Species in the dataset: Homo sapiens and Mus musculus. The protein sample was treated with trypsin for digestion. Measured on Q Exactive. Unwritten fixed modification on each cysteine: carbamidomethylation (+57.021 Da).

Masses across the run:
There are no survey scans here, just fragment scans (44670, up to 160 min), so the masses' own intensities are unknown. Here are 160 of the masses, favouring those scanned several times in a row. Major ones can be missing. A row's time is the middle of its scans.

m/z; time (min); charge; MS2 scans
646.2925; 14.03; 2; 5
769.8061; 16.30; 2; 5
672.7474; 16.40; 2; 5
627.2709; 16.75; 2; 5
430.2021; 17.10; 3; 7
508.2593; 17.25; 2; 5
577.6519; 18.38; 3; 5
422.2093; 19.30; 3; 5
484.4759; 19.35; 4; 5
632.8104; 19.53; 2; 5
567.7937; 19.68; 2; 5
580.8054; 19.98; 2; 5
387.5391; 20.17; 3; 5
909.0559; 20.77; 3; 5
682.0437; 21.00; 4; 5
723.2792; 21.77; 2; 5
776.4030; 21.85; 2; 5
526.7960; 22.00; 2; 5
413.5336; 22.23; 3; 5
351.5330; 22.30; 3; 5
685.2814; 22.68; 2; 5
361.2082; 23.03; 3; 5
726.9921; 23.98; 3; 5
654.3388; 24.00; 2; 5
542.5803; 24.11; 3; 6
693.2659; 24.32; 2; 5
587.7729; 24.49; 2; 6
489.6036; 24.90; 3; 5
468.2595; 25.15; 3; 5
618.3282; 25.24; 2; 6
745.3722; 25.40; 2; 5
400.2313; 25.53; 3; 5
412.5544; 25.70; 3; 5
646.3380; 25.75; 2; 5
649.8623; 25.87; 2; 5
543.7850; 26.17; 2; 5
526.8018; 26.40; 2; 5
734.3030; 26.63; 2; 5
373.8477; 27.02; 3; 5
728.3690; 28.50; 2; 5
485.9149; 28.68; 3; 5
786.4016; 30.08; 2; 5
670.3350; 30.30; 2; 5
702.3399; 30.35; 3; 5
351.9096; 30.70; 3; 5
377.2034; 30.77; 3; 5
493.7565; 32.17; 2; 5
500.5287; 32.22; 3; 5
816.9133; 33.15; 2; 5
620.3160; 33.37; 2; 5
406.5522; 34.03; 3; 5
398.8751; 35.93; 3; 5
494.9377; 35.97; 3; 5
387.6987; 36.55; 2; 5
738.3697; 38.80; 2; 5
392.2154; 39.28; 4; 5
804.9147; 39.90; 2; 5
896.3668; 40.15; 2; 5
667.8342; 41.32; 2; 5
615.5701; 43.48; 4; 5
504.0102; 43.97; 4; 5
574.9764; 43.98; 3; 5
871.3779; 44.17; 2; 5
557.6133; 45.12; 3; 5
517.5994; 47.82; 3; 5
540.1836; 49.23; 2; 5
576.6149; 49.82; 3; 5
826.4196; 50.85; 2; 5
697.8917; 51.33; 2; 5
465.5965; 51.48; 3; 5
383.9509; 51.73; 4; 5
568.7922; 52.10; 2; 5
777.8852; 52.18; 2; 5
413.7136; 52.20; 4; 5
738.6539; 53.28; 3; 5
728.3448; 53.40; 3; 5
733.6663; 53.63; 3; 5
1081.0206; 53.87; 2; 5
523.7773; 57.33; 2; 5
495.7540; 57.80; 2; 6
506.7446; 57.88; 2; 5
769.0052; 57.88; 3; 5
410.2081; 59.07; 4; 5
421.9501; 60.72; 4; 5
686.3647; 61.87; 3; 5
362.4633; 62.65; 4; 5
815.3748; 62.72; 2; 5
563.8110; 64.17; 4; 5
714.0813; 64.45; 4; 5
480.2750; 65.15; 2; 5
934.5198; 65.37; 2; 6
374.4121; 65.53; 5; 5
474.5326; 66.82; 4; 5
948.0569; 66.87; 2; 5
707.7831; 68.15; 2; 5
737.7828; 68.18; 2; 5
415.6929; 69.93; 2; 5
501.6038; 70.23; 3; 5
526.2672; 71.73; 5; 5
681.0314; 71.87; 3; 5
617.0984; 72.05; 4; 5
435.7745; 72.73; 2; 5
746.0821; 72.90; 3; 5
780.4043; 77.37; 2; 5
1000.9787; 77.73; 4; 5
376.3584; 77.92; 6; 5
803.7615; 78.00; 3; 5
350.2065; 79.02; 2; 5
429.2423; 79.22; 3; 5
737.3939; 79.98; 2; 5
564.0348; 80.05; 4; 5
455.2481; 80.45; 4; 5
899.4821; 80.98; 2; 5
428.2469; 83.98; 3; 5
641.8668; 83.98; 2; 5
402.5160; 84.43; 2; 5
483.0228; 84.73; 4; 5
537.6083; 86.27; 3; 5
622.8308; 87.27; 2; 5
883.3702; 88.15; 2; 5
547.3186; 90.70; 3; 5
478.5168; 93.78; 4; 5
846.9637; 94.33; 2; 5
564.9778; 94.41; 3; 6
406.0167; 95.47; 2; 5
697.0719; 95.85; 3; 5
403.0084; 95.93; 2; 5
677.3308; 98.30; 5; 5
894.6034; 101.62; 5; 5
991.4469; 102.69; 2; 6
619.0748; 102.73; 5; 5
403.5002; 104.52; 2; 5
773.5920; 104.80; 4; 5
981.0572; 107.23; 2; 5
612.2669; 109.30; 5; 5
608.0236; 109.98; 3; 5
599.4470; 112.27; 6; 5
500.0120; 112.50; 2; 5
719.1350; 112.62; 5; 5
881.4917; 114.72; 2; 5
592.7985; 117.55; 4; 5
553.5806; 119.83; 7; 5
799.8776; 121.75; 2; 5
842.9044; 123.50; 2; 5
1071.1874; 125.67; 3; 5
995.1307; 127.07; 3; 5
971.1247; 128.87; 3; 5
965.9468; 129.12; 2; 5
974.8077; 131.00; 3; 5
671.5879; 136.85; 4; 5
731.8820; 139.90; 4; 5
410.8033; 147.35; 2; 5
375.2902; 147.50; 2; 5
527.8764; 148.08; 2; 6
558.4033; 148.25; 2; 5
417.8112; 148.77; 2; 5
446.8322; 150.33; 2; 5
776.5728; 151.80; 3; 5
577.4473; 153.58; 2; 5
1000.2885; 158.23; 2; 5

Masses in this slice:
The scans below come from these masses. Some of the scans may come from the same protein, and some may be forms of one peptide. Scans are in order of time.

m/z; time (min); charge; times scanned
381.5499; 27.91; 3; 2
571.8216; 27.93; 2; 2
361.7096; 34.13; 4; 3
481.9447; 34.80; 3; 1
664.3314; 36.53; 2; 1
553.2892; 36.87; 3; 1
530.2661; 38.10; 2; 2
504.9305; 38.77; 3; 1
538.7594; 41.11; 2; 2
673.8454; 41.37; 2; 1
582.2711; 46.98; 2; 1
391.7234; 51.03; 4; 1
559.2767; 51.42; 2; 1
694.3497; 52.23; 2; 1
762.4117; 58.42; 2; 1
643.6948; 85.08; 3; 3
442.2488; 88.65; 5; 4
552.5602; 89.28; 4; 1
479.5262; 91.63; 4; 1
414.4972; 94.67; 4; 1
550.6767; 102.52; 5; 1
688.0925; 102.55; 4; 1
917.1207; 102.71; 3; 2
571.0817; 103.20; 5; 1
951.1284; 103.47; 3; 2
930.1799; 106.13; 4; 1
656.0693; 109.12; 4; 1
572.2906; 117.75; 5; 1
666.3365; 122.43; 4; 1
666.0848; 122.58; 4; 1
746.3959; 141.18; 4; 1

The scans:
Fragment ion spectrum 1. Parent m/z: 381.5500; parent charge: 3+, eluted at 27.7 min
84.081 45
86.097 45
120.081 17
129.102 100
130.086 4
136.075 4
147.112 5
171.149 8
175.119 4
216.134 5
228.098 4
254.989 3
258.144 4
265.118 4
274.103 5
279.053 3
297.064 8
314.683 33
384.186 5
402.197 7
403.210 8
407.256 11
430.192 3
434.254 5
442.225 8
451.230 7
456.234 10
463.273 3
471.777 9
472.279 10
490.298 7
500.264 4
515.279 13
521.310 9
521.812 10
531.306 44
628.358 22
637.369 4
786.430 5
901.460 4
Candidate sequences:
* IKN(deam)GTPPMRK [very high, 99%]
Source protein: Splicing factor 3B subunit 1 (SF3B1, O75533)
Fragment annotation: y1 at 147.112, y3 at 434.254, y4 at 531.306, y5 at 628.358, y5²⁺ at 314.683, y7 at 786.430, y8 at 901.460, y8²⁺ at 451.230, b5 at 515.279, b5²⁺ at 258.144, y1-H2O at 129.102, y1-NH3 at 130.086, y8-H2O²⁺ at 442.225, int. N(deam)GT at 274.103, int. KN(deam)GT at 402.197, imm K-NH3 at 84.081, imm L/I at 86.097

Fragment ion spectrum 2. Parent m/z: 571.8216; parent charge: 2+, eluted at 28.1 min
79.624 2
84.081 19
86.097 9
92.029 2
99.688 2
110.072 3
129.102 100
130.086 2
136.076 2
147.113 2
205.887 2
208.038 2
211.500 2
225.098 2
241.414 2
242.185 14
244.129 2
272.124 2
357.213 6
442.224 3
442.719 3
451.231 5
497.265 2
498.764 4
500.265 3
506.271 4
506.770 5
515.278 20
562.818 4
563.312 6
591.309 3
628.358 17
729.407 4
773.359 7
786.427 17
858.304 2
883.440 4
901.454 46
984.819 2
The same neutral mass as scan 1, in a different charge state and at about the same time. Recurring here: scan 1's b5, y1, y5, y7, y8 and y8²⁺.
Candidate sequences:
* IKN(deam)GTPPMRK [very high, 99%]
Source protein: Splicing factor 3B subunit 1 (SF3B1, O75533)
Fragment annotation: y1 at 147.113, y5 at 628.358, y6 at 729.407, y7 at 786.427, y8 at 901.454, y8²⁺ at 451.231, b2 at 242.185, b3 at 357.213, b5 at 515.278, b9²⁺ at 498.764, y1-H2O at 129.102, y1-NH3 at 130.086, y8-H2O at 883.440, y8-H2O²⁺ at 442.224, y8-NH3²⁺ at 442.719, y9-H2O²⁺ at 506.271, y9-NH3²⁺ at 506.770, parent-H2O²⁺ at 562.818, parent-NH3²⁺ at 563.312, int. KN(deam) at 244.129, imm K-NH3 at 84.081, imm L/I at 86.097

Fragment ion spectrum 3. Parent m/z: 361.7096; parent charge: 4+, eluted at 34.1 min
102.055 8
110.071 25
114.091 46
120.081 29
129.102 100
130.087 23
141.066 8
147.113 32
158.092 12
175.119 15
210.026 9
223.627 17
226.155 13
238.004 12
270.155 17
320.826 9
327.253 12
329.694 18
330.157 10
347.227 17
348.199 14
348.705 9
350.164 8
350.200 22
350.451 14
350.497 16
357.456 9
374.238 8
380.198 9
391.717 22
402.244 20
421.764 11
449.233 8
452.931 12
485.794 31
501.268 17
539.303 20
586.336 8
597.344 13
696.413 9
Candidate sequences:
* SGKKLEDNPKSLK [high, 90%]
Source protein: Elongation factor 1-alpha 2 (EEF1A2, Q05639)
Fragment annotation: y1 at 147.113, y3 at 347.227, y10²⁺ at 586.336, y12³⁺ at 452.931, y1-H2O at 129.102, y1-NH3 at 130.087, parent-NH3⁴⁺ at 357.456, imm E at 102.055

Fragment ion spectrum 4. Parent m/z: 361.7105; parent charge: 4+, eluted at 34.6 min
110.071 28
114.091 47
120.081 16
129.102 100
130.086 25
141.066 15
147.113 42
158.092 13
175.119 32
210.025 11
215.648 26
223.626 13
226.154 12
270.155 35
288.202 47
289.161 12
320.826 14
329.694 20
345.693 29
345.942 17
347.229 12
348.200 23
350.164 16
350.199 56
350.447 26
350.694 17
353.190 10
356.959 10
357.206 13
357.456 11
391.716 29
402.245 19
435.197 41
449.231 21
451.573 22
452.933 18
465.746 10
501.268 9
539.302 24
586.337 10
Same precursor as scan 3. Shared peaks include that scan's y1, y3, y10²⁺ and y12³⁺.
Candidate sequences:
* SGKKLEDNPKSLK [high, 90%]
Source protein: Elongation factor 1-alpha 2 (EEF1A2, Q05639)
Fragment annotation: y1 at 147.113, y3 at 347.229, y8²⁺ at 465.746, y10²⁺ at 586.337, y12³⁺ at 452.933, y1-H2O at 129.102, y1-NH3 at 130.086, parent-H2O⁴⁺ at 357.206, parent-NH3⁴⁺ at 357.456

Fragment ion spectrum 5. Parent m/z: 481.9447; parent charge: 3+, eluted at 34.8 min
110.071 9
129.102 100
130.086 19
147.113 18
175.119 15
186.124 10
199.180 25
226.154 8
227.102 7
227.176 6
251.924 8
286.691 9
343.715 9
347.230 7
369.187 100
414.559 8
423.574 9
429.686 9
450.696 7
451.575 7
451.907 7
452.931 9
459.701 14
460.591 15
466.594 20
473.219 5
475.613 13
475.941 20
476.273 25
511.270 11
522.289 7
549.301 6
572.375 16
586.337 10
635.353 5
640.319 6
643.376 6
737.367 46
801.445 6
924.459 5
The same neutral mass as scan 4, at another charge and at about the same time. Shared peaks include that scan's y1, y3, y10²⁺ and y12³⁺.
Candidate sequences:
* SGKKLEDNPKSLK [very high, 99%]
Source protein: Elongation factor 1-alpha 2 (EEF1A2, Q05639)
Fragment annotation: y1 at 147.113, y3 at 347.230, y5 at 572.375, y5²⁺ at 286.691, y6²⁺ at 343.715, y7 at 801.445, y9²⁺ at 522.289, y10²⁺ at 586.337, y12³⁺ at 452.931, b6 at 643.376, b10²⁺ at 549.301, y1-H2O at 129.102, y1-NH3 at 130.086, parent-H2O³⁺ at 475.941, parent-NH3³⁺ at 476.273

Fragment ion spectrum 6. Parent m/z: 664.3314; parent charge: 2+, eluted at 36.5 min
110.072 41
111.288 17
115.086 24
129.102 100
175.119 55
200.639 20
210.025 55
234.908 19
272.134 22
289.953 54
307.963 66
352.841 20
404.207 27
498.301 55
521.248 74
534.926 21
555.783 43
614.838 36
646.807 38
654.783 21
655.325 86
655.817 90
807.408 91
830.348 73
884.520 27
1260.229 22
Candidate sequences:
* IIRDHGDMTNR [high, 90%]
Source protein: Pre-mRNA-processing-splicing factor 8 (PRPF8, Q6P2Q9)
Fragment annotation: y1 at 175.119, y4 at 521.248, y7 at 830.348, b4 at 498.301, b7 at 807.408, b7²⁺ at 404.207, y2-NH3 at 272.134, parent-H2O²⁺ at 655.325, parent-NH3²⁺ at 655.817, imm H at 110.072

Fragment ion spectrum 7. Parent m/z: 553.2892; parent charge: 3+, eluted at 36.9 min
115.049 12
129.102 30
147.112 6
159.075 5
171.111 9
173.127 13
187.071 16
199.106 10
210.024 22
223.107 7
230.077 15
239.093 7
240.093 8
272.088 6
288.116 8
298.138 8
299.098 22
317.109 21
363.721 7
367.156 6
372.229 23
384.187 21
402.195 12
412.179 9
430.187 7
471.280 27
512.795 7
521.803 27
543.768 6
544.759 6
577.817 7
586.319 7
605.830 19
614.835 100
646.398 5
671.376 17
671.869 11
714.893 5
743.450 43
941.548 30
Candidate sequences:
* GGDSIGETPTPGASKRK [very high, 99%]
Source protein: Splicing factor 3B subunit 1 (SF3B1, O75533)
Fragment annotation: y1 at 147.112, y6 at 646.398, y7 at 743.450, y7²⁺ at 372.229, y9 at 941.548, y9²⁺ at 471.280, y10²⁺ at 521.803, y11²⁺ at 586.319, y12²⁺ at 614.835, y13²⁺ at 671.376, y14²⁺ at 714.893, b2 at 115.049, b3 at 230.077, b4 at 317.109, b5 at 430.187, y1-H2O at 129.102, y10-H2O²⁺ at 512.795, y12-H2O²⁺ at 605.830, b4-H2O at 299.098, b5-H2O at 412.179, a5 at 402.195, int. AS at 159.075, int. IG at 171.111, int. GE at 187.071, int. TP at 199.106, int. GET at 288.116

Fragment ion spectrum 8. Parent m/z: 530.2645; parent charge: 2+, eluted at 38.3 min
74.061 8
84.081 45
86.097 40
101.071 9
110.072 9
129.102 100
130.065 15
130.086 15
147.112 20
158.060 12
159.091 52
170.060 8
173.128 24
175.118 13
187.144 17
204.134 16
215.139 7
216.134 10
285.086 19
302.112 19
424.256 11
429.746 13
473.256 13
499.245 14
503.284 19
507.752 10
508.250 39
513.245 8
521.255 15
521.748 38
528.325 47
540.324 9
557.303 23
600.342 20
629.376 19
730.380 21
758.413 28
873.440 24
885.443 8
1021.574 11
Candidate sequences:
* WDETPGRAK [very high, 99%]
Source protein: Splicing factor 3B subunit 1 (SF3B1, O75533)
Fragment annotation: y1 at 147.112, y5 at 528.325, y6 at 629.376, y7 at 758.413, y8 at 873.440, b2 at 302.112, y1-H2O at 129.102, y1-NH3 at 130.086, parent-H2O²⁺ at 521.255, parent-NH3²⁺ at 521.748, imm T at 74.061, imm K-NH3 at 84.081, imm W at 159.091

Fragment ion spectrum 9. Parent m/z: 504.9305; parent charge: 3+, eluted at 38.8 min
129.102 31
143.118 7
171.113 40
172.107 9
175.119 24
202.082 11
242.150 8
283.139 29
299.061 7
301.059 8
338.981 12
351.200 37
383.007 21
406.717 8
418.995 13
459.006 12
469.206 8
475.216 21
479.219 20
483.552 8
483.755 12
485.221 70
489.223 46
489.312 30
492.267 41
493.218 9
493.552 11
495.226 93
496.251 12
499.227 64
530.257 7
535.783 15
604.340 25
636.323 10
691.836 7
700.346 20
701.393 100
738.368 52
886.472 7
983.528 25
Candidate sequences: unassigned

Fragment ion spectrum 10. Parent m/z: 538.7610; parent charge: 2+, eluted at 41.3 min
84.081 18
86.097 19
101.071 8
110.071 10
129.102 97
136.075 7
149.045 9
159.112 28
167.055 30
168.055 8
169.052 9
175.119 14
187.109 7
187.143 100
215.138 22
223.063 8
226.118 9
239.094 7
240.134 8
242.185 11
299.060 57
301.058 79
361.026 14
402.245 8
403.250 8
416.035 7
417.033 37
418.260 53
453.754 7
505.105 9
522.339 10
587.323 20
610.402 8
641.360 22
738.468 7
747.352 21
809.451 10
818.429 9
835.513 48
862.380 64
Candidate sequences:
* TLDCGQGAVR [very high, 99%]
Source protein: WD repeat domain-containing protein 83 (WDR83, Q9BRX9)
Fragment annotation: y1 at 175.119, y4 at 402.245, y6 at 587.323, y7 at 747.352, y8 at 862.380, b2 at 215.138, a2 at 187.143, imm L/I at 86.097, imm Q at 101.071

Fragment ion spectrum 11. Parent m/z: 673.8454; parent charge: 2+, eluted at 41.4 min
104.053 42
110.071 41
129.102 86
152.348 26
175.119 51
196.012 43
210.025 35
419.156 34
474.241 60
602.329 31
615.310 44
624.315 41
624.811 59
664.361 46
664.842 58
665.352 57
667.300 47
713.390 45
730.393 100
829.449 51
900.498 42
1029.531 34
Candidate sequences:
* VSMEAVQKNQGR [very high, 99%]
Source protein: Quinone oxidoreductase-like protein 1 (CRYZL1, O95825)
Fragment annotation: y1 at 175.119, y4 at 474.241, y5 at 602.329, y6 at 730.393, y7 at 829.449, y8 at 900.498, y9 at 1029.531, y11²⁺ at 624.315, y11-H2O²⁺ at 615.310, parent-H2O²⁺ at 664.842, int. SMEA at 419.156, imm M at 104.053, y11²⁺ 13C at 624.811

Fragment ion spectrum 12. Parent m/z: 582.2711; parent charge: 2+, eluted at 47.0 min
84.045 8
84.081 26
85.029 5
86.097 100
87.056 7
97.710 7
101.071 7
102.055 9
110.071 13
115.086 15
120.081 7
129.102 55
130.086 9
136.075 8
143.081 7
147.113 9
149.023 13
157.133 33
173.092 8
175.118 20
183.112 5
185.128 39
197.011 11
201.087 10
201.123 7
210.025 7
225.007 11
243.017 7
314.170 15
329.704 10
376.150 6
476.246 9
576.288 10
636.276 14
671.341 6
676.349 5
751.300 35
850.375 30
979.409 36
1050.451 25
Candidate sequences:
* IAEVDCTAER [very high, 99%]
Source protein: Thioredoxin domain-containing protein 5 (TXNDC5, Q8NBS9)
Fragment annotation: y1 at 175.118, y4 at 476.246, y5 at 636.276, y6 at 751.300, y6²⁺ at 376.150, y7 at 850.375, y8 at 979.409, y9 at 1050.451, b2 at 185.128, b3 at 314.170, a2 at 157.133, int. TA at 173.092, int. AE at 201.087, imm E-H2O at 84.045, imm L/I at 86.097, imm E at 102.055

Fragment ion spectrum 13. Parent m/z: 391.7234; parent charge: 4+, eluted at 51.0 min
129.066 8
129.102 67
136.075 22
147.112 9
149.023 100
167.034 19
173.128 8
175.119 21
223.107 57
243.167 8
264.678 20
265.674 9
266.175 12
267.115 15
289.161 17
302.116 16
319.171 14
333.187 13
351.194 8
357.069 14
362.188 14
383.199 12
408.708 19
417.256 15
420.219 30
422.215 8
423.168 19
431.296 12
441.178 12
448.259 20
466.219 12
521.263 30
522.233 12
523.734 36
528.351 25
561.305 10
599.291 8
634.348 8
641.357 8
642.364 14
Candidate sequences:
* SYEKEKASLPGVKK [high, 90%]
Source protein: Elongation factor 1-beta (EEF1B2, P24534) (or a close relative)
Fragment annotation: y1 at 147.112, y4 at 431.296, y5 at 528.351, y5²⁺ at 264.678, y1-H2O at 129.102, a2 at 223.107, imm Y at 136.075

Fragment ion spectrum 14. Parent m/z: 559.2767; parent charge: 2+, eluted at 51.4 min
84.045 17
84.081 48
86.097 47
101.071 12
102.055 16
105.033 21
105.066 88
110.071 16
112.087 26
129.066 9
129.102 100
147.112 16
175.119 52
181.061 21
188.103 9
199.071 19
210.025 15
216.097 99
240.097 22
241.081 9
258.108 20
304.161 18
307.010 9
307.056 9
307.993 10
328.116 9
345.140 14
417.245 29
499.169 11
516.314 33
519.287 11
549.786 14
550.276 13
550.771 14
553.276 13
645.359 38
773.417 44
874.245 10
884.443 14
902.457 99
Candidate sequences:
* SQEQEVLER [very high, 99%]
Source protein: Apoptotic chromatin condensation inducer in the nucleus (ACIN1, Q9UKV3)
Fragment annotation: y1 at 175.119, y2 at 304.161, y3 at 417.245, y4 at 516.314, y5 at 645.359, y6 at 773.417, y7 at 902.457, b2 at 216.097, b3 at 345.140, y7-H2O at 884.443, b2-NH3 at 199.071, b3-NH3 at 328.116, a2 at 188.103, parent-H2O²⁺ at 550.276, int. QE-H2O at 240.097, int. QE at 258.108, imm E-H2O at 84.045, imm L/I at 86.097, imm Q at 101.071, imm E at 102.055, imm R-NH3 at 112.087

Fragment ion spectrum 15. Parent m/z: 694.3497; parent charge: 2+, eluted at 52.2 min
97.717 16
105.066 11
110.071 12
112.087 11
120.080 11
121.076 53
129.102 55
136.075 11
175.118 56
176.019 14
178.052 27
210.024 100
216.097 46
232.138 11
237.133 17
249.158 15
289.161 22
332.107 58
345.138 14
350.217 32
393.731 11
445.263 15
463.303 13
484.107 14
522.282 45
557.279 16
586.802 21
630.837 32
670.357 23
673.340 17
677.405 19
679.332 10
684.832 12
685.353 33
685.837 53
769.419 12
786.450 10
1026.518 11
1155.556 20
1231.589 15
Against scan 14, this peptide measures about 270.15 Da heavier. Shared peaks include that scan's b2, b3 and y1. Shifted by that mass: scan 14's y4 to 786.450 (y7 here).
Candidate sequences:
* SQEQEVLERGGR [very high, 99%]
Source protein: Apoptotic chromatin condensation inducer in the nucleus (ACIN1, Q9UKV3)
Fragment annotation: y1 at 175.118, y2 at 232.138, y3 at 289.161, y4 at 445.263, y7 at 786.450, y7²⁺ at 393.731, y9²⁺ at 522.282, y10²⁺ at 586.802, b2 at 216.097, b3 at 345.138, y5-NH3 at 557.279, y6-NH3 at 670.357, y7-NH3 at 769.419, y9-NH3 at 1026.518, y10-NH3 at 1155.556, parent-H2O²⁺ at 685.353, parent-NH3²⁺ at 685.837, imm R-NH3 at 112.087

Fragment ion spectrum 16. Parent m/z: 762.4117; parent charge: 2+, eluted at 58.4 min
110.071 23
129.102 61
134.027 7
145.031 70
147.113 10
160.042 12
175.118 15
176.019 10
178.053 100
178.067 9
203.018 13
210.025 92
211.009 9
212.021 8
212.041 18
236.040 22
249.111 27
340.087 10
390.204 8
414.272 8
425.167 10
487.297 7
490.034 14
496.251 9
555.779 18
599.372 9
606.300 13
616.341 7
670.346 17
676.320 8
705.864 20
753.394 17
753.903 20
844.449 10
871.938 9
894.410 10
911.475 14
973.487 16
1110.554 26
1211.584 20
Candidate sequences:
* IAKTHEDIEAQIR [very high, 99%]
Source protein: Splicing factor 3B subunit 1 (SF3B1, O75533)
Fragment annotation: y1 at 175.118, y4 at 487.297, y5 at 616.341, y7 at 844.449, y8 at 973.487, y9 at 1110.554, y9²⁺ at 555.779, y10 at 1211.584, y10²⁺ at 606.300, y11²⁺ at 670.346, y12²⁺ at 705.864, b4 at 414.272, parent-H2O²⁺ at 753.394, parent-NH3²⁺ at 753.903, int. KTHE at 496.251, imm H at 110.071

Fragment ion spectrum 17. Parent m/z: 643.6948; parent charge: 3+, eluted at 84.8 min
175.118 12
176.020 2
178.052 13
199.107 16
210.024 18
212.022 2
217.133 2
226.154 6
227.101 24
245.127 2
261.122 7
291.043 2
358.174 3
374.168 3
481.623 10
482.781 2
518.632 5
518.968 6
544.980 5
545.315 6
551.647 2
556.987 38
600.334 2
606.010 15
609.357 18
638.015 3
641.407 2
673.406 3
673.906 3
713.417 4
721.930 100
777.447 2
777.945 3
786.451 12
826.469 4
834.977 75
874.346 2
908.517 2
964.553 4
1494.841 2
Candidate sequences:
* (ac)-AFPEPKPRPPELPQKR [very high, 99%]
Source protein: WD repeat domain-containing protein 83 (WDR83, Q9BRX9)
Fragment annotation: y1 at 175.118, y5 at 641.407, y8 at 964.553, y8²⁺ at 482.781, y10²⁺ at 609.357, y11²⁺ at 673.406, y12²⁺ at 721.930, y13²⁺ at 786.451, y14²⁺ at 834.977, y14³⁺ at 556.987, y15²⁺ at 908.517, y15³⁺ at 606.010, b2 at 261.122, b3 at 358.174, y12-NH3²⁺ at 713.417, y13-H2O²⁺ at 777.447, y13-NH3²⁺ at 777.945, y14-NH3²⁺ at 826.469, parent-NH3³⁺ at 638.015, int. PE-CO at 199.107, int. FP-CO at 217.133, int. PK at 226.154, int. PE at 227.101, int. FP at 245.127, int. FPE at 374.168, y11²⁺ 13C at 673.906

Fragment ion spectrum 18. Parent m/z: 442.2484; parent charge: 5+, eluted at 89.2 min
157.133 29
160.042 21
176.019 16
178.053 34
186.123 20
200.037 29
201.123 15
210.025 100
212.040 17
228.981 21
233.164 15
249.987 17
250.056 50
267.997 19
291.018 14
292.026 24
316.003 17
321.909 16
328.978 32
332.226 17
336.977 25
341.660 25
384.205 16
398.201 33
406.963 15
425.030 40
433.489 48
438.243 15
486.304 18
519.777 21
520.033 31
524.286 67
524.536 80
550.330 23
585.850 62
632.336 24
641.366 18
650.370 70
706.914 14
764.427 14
Candidate sequences:
* IAKTHEDIEAQIREIQGKK [high, 90%]
Source protein: Splicing factor 3B subunit 1 (SF3B1, O75533)
Fragment annotation: y3 at 332.226, y8²⁺ at 486.304, y9²⁺ at 550.330, y10²⁺ at 585.850, y11²⁺ at 650.370, y12²⁺ at 706.914, y13²⁺ at 764.427, y16³⁺ at 632.336, b7²⁺ at 398.201, y11-H2O²⁺ at 641.366, a2 at 157.133, int. AKTH at 438.243

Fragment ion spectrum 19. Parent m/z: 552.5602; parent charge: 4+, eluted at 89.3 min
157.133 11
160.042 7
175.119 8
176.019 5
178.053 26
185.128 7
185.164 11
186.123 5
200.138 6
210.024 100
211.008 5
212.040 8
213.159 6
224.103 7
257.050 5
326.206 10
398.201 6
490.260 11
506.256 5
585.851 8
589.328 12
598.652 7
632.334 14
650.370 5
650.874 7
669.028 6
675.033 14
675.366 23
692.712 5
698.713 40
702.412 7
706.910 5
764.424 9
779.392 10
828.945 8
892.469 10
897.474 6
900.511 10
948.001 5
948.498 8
The same neutral mass as scan 18, in a different charge state and at about the same time. Recurring here: that scan's b7²⁺, y10²⁺, y11²⁺, y12²⁺, y13²⁺ and y16³⁺.
Candidate sequences:
* IAKTHEDIEAQIREIQGKK [very high, 99%]
Source protein: Splicing factor 3B subunit 1 (SF3B1, O75533)
Fragment annotation: y6 at 702.412, y10²⁺ at 585.851, y11²⁺ at 650.370, y12²⁺ at 706.910, y13²⁺ at 764.424, y14²⁺ at 828.945, y15²⁺ at 897.474, y15³⁺ at 598.652, y16²⁺ at 948.001, y16³⁺ at 632.334, y17³⁺ at 675.033, y18³⁺ at 698.713, b2 at 185.128, b7²⁺ at 398.201, a2 at 157.133, y11²⁺ 13C at 650.874, y17³⁺ 13C at 675.366, y16²⁺ 13C at 948.498

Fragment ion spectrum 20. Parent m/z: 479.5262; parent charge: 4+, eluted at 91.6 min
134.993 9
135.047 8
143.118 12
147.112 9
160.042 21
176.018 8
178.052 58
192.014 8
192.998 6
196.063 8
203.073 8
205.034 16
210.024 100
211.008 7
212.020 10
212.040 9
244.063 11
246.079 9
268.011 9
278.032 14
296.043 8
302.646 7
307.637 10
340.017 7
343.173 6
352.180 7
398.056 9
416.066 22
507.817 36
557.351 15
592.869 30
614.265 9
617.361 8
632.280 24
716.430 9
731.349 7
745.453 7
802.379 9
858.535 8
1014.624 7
Candidate sequences:
* DMRQTVAVGVIKNVEKK [very high, 99%]
Source protein: Elongation factor 1-alpha 2 (EEF1A2, Q05639)
Fragment annotation: y1 at 147.112, y5 at 617.361, y6 at 745.453, y7 at 858.535, y9 at 1014.624, y9²⁺ at 507.817, y10²⁺ at 557.351, y11²⁺ at 592.869, b5 at 632.280, b6 at 731.349, b7 at 802.379, b5-H2O at 614.265, b5-H2O²⁺ at 307.637

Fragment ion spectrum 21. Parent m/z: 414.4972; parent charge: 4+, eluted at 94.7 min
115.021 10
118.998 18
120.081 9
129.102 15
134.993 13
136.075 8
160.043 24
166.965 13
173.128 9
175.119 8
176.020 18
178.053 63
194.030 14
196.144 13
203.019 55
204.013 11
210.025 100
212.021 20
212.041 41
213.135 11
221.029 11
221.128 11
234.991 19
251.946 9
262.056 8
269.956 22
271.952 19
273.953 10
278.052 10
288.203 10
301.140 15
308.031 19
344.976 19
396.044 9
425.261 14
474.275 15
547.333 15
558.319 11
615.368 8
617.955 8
Candidate sequences: not identified

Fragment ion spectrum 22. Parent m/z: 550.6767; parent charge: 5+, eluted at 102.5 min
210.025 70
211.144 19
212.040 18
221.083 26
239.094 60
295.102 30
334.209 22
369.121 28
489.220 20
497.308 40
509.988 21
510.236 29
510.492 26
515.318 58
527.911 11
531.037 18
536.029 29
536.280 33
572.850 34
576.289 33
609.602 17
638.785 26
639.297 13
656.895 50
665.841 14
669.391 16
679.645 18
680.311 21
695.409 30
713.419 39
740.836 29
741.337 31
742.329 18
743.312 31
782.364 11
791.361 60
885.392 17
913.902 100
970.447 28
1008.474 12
Candidate sequences:
* KLTATPTPLGGMTGFHMQTEDRTMK [high, 90%]
Source protein: Splicing factor 3B subunit 1 (SF3B1, O75533)
Fragment annotation: y8 at 1008.474, y10²⁺ at 638.785, y12²⁺ at 740.836, y13²⁺ at 791.361, y13³⁺ at 527.911, y15²⁺ at 885.392, y16²⁺ at 913.902, y16³⁺ at 609.602, y17²⁺ at 970.447, y18³⁺ at 679.645, b5 at 515.318, b7 at 713.419, y13-H2O²⁺ at 782.364, b5-H2O at 497.308, b7-H2O at 695.409, int. PL at 211.144, y12²⁺ 13C at 741.337

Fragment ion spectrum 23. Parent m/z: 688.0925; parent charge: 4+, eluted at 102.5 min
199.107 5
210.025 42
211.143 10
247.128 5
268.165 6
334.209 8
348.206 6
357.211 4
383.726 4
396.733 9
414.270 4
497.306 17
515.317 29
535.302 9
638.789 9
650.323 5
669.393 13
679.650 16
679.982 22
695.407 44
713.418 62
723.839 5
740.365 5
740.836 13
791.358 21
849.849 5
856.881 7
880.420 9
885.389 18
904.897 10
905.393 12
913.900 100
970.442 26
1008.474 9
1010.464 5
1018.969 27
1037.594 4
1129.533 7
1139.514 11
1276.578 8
Same neutral mass as scan 22, in a different charge state and at about the same time. Recurring here: that scan's y8, y10²⁺, y12²⁺, y13²⁺, y15²⁺, y16²⁺, y17²⁺ and y18³⁺.
Candidate sequences:
* KLTATPTPLGGMTGFHMQTEDRTMK [very high, 99%]
Source protein: Splicing factor 3B subunit 1 (SF3B1, O75533)
Fragment annotation: y4 at 535.302, y5 at 650.323, y7 at 880.420, y8 at 1008.474, y9 at 1139.514, y10 at 1276.578, y10²⁺ at 638.789, y12²⁺ at 740.836, y13²⁺ at 791.358, y14²⁺ at 856.881, y15²⁺ at 885.389, y16²⁺ at 913.900, y17²⁺ at 970.442, y18²⁺ at 1018.969, y18³⁺ at 679.650, b4 at 414.270, b5 at 515.317, b7 at 713.418, b7²⁺ at 357.211, b11 at 1037.594, y16-H2O²⁺ at 904.897, y16-NH3²⁺ at 905.393, y18-NH3²⁺ at 1010.464, b5-H2O at 497.306, b7-H2O at 695.407, b7-H2O²⁺ at 348.206, b8-H2O²⁺ at 396.733, int. TP at 199.107, int. PL at 211.143, int. PLG at 268.165, y18³⁺ 13C at 679.982

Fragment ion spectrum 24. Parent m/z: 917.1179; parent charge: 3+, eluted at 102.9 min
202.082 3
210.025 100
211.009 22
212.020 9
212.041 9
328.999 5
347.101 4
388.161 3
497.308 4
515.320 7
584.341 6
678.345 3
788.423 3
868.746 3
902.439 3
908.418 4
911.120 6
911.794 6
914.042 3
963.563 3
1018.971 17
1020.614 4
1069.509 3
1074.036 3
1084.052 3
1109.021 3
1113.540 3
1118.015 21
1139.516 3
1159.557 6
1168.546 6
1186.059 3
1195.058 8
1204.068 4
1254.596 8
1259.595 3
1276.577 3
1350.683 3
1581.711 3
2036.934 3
Same neutral mass as scan 23, in a different charge state and at about the same time. The peaks in common include that scan's b5, y9, y10 and y18²⁺.
Candidate sequences:
* KLTATPTPLGGMTGFHMQTEDRTMK [high, 90%]
Source protein: Splicing factor 3B subunit 1 (SF3B1, O75533)
Fragment annotation: y9 at 1139.516, y10 at 1276.577, y13 at 1581.711, y18 at 2036.934, y18²⁺ at 1018.971, y19²⁺ at 1069.509, y20²⁺ at 1118.015, y21²⁺ at 1168.546, y22²⁺ at 1204.068, y23²⁺ at 1254.596, b5 at 515.320, b22²⁺ at 1186.059, y20-H2O²⁺ at 1109.021, y21-H2O²⁺ at 1159.557, y22-H2O²⁺ at 1195.058, b5-H2O at 497.308, b10-NH3 at 963.563, parent-H2O³⁺ at 911.120

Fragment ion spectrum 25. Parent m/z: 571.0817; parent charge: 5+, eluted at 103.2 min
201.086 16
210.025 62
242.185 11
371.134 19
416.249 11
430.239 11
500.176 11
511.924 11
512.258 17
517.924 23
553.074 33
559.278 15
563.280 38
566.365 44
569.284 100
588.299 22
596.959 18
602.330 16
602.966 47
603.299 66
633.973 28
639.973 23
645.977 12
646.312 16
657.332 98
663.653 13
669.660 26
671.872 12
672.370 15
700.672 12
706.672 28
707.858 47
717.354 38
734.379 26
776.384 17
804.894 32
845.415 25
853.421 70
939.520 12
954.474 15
Candidate sequences:
* KLSSWDQAETPGHTPSLRWDETPGR [very high, 99%]
Source protein: Splicing factor 3B subunit 1 (SF3B1, O75533)
Fragment annotation: y4 at 430.239, y5 at 559.278, y11²⁺ at 657.332, y12²⁺ at 707.858, y13²⁺ at 776.384, y13³⁺ at 517.924, y14²⁺ at 804.894, y15²⁺ at 853.421, y15³⁺ at 569.284, y16³⁺ at 602.966, y17³⁺ at 645.977, y18³⁺ at 669.660, b2 at 242.185, b4 at 416.249, b5 at 602.330, b6 at 717.354, b7 at 845.415, int. AE at 201.086, y16³⁺ 13C at 603.299, y17³⁺ 13C at 646.312

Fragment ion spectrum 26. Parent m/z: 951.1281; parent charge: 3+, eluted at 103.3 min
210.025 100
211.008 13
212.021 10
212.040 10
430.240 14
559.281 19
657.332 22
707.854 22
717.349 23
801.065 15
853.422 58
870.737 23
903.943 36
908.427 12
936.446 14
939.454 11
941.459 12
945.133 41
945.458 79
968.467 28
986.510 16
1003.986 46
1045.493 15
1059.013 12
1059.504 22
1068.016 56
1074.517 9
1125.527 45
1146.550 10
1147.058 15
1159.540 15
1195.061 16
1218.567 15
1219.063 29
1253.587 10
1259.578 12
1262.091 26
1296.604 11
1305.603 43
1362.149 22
Same neutral mass as scan 25, at another charge and at about the same time. Shared peaks include that scan's b6, y4, y5, y11²⁺, y12²⁺ and y15²⁺.
Candidate sequences:
* KLSSWDQAETPGHTPSLRWDETPGR [very high, 99%]
Source protein: Splicing factor 3B subunit 1 (SF3B1, O75533)
Fragment annotation: y4 at 430.240, y5 at 559.281, y11²⁺ at 657.332, y12²⁺ at 707.854, y15²⁺ at 853.422, y16²⁺ at 903.943, y17²⁺ at 968.467, y18²⁺ at 1003.986, y19²⁺ at 1068.016, y20²⁺ at 1125.527, y21²⁺ at 1218.567, y23²⁺ at 1305.603, y23³⁺ at 870.737, y24²⁺ at 1362.149, y24³⁺ at 908.427, b6 at 717.349, b9 at 1045.493, b10 at 1146.550, b20²⁺ at 1147.058, b22²⁺ at 1262.091, y19-H2O²⁺ at 1059.013, y19-NH3²⁺ at 1059.504, y23-H2O²⁺ at 1296.604, b22-NH3²⁺ at 1253.587, parent-H2O³⁺ at 945.133, parent-NH3³⁺ at 945.458, y21²⁺ 13C at 1219.063

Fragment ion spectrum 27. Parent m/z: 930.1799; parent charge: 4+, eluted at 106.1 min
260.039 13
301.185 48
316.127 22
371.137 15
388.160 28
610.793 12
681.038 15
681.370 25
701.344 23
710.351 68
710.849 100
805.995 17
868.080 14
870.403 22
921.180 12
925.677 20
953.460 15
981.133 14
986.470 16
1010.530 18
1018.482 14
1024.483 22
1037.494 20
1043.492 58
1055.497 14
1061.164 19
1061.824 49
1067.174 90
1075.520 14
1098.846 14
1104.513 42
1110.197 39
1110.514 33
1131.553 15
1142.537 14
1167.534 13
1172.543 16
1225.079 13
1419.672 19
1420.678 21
Candidate sequences: no confident match

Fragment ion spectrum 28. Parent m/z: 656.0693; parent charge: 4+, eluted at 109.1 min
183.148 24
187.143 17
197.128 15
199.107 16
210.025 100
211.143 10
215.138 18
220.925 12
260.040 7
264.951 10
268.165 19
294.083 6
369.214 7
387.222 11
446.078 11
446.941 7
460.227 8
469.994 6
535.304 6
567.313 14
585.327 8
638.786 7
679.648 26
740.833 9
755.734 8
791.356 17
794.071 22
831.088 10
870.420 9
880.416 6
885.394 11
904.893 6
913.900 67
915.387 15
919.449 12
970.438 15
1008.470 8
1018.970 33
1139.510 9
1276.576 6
Relative to scan 24, the neutral mass is about 128.08 Da lighter. Shared peaks include scan 24's y9, y10 and y18²⁺.
Candidate sequences:
* LTATPTPLGGMTGFHMQTEDRTMK [very high, 99%]
Source protein: Splicing factor 3B subunit 1 (SF3B1, O75533)
Fragment annotation: y4 at 535.304, y7 at 880.416, y8 at 1008.470, y9 at 1139.510, y10 at 1276.576, y10²⁺ at 638.786, y12²⁺ at 740.833, y13²⁺ at 791.356, y15²⁺ at 885.394, y16²⁺ at 913.900, y17²⁺ at 970.438, y18²⁺ at 1018.970, y18³⁺ at 679.648, b2 at 215.138, b4 at 387.222, b6 at 585.327, y16-H2O²⁺ at 904.893, b2-H2O at 197.128, b3-H2O at 268.165, b4-H2O at 369.214, b6-H2O at 567.313, a2 at 187.143, int. PL-CO at 183.148, int. TP at 199.107, int. PL at 211.143

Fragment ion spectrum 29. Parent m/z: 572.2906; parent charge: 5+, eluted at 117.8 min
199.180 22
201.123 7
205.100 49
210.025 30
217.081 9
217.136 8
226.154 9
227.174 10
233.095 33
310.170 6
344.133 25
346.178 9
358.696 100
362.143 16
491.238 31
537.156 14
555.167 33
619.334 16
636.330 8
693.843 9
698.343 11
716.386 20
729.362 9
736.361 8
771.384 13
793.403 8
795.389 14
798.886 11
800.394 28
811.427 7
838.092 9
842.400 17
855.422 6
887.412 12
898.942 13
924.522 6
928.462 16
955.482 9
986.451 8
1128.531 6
Candidate sequences:
* TMIISPERLDPFADGGKTPDPKMNAR [high, 90%]
Source protein: Splicing factor 3B subunit 1 (SF3B1, O75533)
Fragment annotation: y4 at 491.238, y5 at 619.334, y5²⁺ at 310.170, y6 at 716.386, y6²⁺ at 358.696, y8 at 928.462, y12²⁺ at 636.330, y13²⁺ at 693.843, y14²⁺ at 729.362, y21³⁺ at 771.384, y22³⁺ at 800.394, y23³⁺ at 838.092, b2 at 233.095, b3 at 346.178, b16-NH3²⁺ at 842.400, a2 at 205.100, int. II-CO at 199.180, int. IS at 201.123, int. PK at 226.154, int. II at 227.174

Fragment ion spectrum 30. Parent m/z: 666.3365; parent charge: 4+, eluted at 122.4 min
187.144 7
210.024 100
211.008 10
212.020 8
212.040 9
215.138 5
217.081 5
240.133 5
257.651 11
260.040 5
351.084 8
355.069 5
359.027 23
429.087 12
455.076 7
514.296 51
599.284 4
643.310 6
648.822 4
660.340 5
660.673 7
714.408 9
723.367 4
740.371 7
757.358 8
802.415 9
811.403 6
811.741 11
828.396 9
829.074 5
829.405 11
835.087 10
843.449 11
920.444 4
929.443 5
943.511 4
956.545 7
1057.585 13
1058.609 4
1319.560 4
Candidate sequences:
* SAAGNRAEATESAMEKTLETVPLER as its M+1 isotope [high, 90%]
Source protein: Heterogeneous nuclear ribonucleoproteins A2/B1 (Hnrnpa2b1, A0ABA7IW04, Mus musculus)
Fragment annotation: y4 at 514.296, y4²⁺ at 257.651, y6 at 714.408, y7 at 843.449, y8 at 956.545, y9 at 1057.585, y14²⁺ at 802.415, y22³⁺ at 811.403, y23³⁺ at 835.087, b8 at 757.358, b9 at 828.396, b10 at 929.443, y22³⁺ 13C at 811.741, b9 13C at 829.405

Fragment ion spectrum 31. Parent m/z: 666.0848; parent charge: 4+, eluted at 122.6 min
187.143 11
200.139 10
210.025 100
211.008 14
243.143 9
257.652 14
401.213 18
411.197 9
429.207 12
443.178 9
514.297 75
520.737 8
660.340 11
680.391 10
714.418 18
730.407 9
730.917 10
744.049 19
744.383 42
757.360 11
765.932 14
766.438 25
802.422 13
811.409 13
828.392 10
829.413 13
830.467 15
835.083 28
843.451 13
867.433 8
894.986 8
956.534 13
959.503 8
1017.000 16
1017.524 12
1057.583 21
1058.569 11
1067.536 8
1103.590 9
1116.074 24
Candidate sequences:
* SAAGNRAEATESAMEKTLETVPLER [high, 90%]
Source protein: Heterogeneous nuclear ribonucleoproteins A2/B1 (Hnrnpa2b1, A0ABA7IW04, Mus musculus)
Fragment annotation: y4 at 514.297, y4²⁺ at 257.652, y6 at 714.418, y7 at 843.451, y8 at 956.534, y9 at 1057.583, y14²⁺ at 802.422, y18²⁺ at 1017.524, y22³⁺ at 811.409, y23³⁺ at 835.083, b8 at 757.360, b9 at 828.392, b11-H2O²⁺ at 520.737

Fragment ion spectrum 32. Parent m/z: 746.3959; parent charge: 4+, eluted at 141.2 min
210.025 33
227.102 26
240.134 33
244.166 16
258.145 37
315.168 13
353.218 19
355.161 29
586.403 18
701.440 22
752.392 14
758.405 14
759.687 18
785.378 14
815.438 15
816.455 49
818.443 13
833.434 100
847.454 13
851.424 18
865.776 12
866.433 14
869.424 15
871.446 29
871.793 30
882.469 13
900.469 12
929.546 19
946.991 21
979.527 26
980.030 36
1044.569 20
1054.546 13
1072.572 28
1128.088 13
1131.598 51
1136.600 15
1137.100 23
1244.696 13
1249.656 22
Candidate sequences:
* GISLNPEQWSQLKEQISDIDDAVRKL [very high, 99%]
Source protein: Activated RNA polymerase II transcriptional coactivator p15 (SUB1, P53999)
Fragment annotation: y5 at 586.403, y6 at 701.440, y7 at 816.455, y8 at 929.546, y9 at 1044.569, y10 at 1131.598, y11 at 1244.696, y14²⁺ at 815.438, y17²⁺ at 979.527, y18²⁺ at 1072.572, y19²⁺ at 1136.600, y21²⁺ at 1249.656, y21³⁺ at 833.434, y22³⁺ at 871.446, b3 at 258.145, y19-NH3²⁺ at 1128.088, b3-H2O at 240.134, b4-H2O at 353.218, int. PE at 227.102, int. SLN at 315.168, int. PEQ at 355.161, y17²⁺ 13C at 980.030, y19²⁺ 13C at 1137.100

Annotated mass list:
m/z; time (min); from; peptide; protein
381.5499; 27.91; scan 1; IKN(deam)GTPPMRK; SF3B1
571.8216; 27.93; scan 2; IKN(deam)GTPPMRK; SF3B1
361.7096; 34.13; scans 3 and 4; SGKKLEDNPKSLK; EEF1A2
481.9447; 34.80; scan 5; SGKKLEDNPKSLK; EEF1A2
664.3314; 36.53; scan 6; IIRDHGDMTNR; PRPF8
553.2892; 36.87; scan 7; GGDSIGETPTPGASKRK; SF3B1
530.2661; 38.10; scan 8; WDETPGRAK; SF3B1
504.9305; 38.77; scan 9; unassigned; -
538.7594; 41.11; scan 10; TLDCGQGAVR; WDR83
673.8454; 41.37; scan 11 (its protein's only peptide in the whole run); VSMEAVQKNQGR; CRYZL1 (rests on one peptide)
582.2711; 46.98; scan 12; IAEVDCTAER; TXNDC5
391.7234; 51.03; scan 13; SYEKEKASLPGVKK; EEF1B2 (or a close relative)
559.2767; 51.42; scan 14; SQEQEVLER; ACIN1
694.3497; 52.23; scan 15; SQEQEVLERGGR; ACIN1
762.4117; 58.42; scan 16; IAKTHEDIEAQIR; SF3B1
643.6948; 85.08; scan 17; (ac)-AFPEPKPRPPELPQKR; WDR83
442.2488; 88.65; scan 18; IAKTHEDIEAQIREIQGKK; SF3B1
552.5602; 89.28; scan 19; IAKTHEDIEAQIREIQGKK; SF3B1
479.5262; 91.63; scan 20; DMRQTVAVGVIKNVEKK; EEF1A2
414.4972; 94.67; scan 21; unassigned; -
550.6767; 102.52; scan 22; KLTATPTPLGGMTGFHMQTEDRTMK; SF3B1
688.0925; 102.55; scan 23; KLTATPTPLGGMTGFHMQTEDRTMK; SF3B1
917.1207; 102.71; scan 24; KLTATPTPLGGMTGFHMQTEDRTMK; SF3B1
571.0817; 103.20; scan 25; KLSSWDQAETPGHTPSLRWDETPGR; SF3B1
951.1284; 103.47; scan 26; KLSSWDQAETPGHTPSLRWDETPGR; SF3B1
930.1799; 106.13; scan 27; unassigned; -
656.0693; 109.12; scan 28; LTATPTPLGGMTGFHMQTEDRTMK; SF3B1
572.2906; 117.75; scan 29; TMIISPERLDPFADGGKTPDPKMNAR; SF3B1
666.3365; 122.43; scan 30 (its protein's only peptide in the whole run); SAAGNRAEATESAMEKTLETVPLER as its M+1 isotope; Hnrnpa2b1 (rests on one peptide)
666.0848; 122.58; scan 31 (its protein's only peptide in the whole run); SAAGNRAEATESAMEKTLETVPLER; Hnrnpa2b1 (rests on one peptide)
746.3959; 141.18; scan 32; GISLNPEQWSQLKEQISDIDDAVRKL; SUB1

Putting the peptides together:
- Scans 1, 2, 7, 8, 16, 18, 19, 22, 23, 24, 25, 26, 28 and 29: 9 peptides of Splicing factor 3B subunit 1 (SF3B1, O75533). These scans cover residues 4-22, 125-150, 214-240, 319-335, 430-454 and 504-513 of its 1304 residues.
- Scans 3, 4, 5 and 20: 2 peptides of Elongation factor 1-alpha 2 (EEF1A2, Q05639). These scans cover residues 383-395 and 428-444 of its 463 residues.
- Scans 10 and 17: 2 peptides of WD repeat domain-containing protein 83 (WDR83, Q9BRX9). These scans cover residues 2-17 and 20-29 of its 315 residues.
- Scans 14 and 15: 2 peptides of Apoptotic chromatin condensation inducer in the nucleus (ACIN1, Q9UKV3). These scans cover residues 328-339 of its 1341 residues.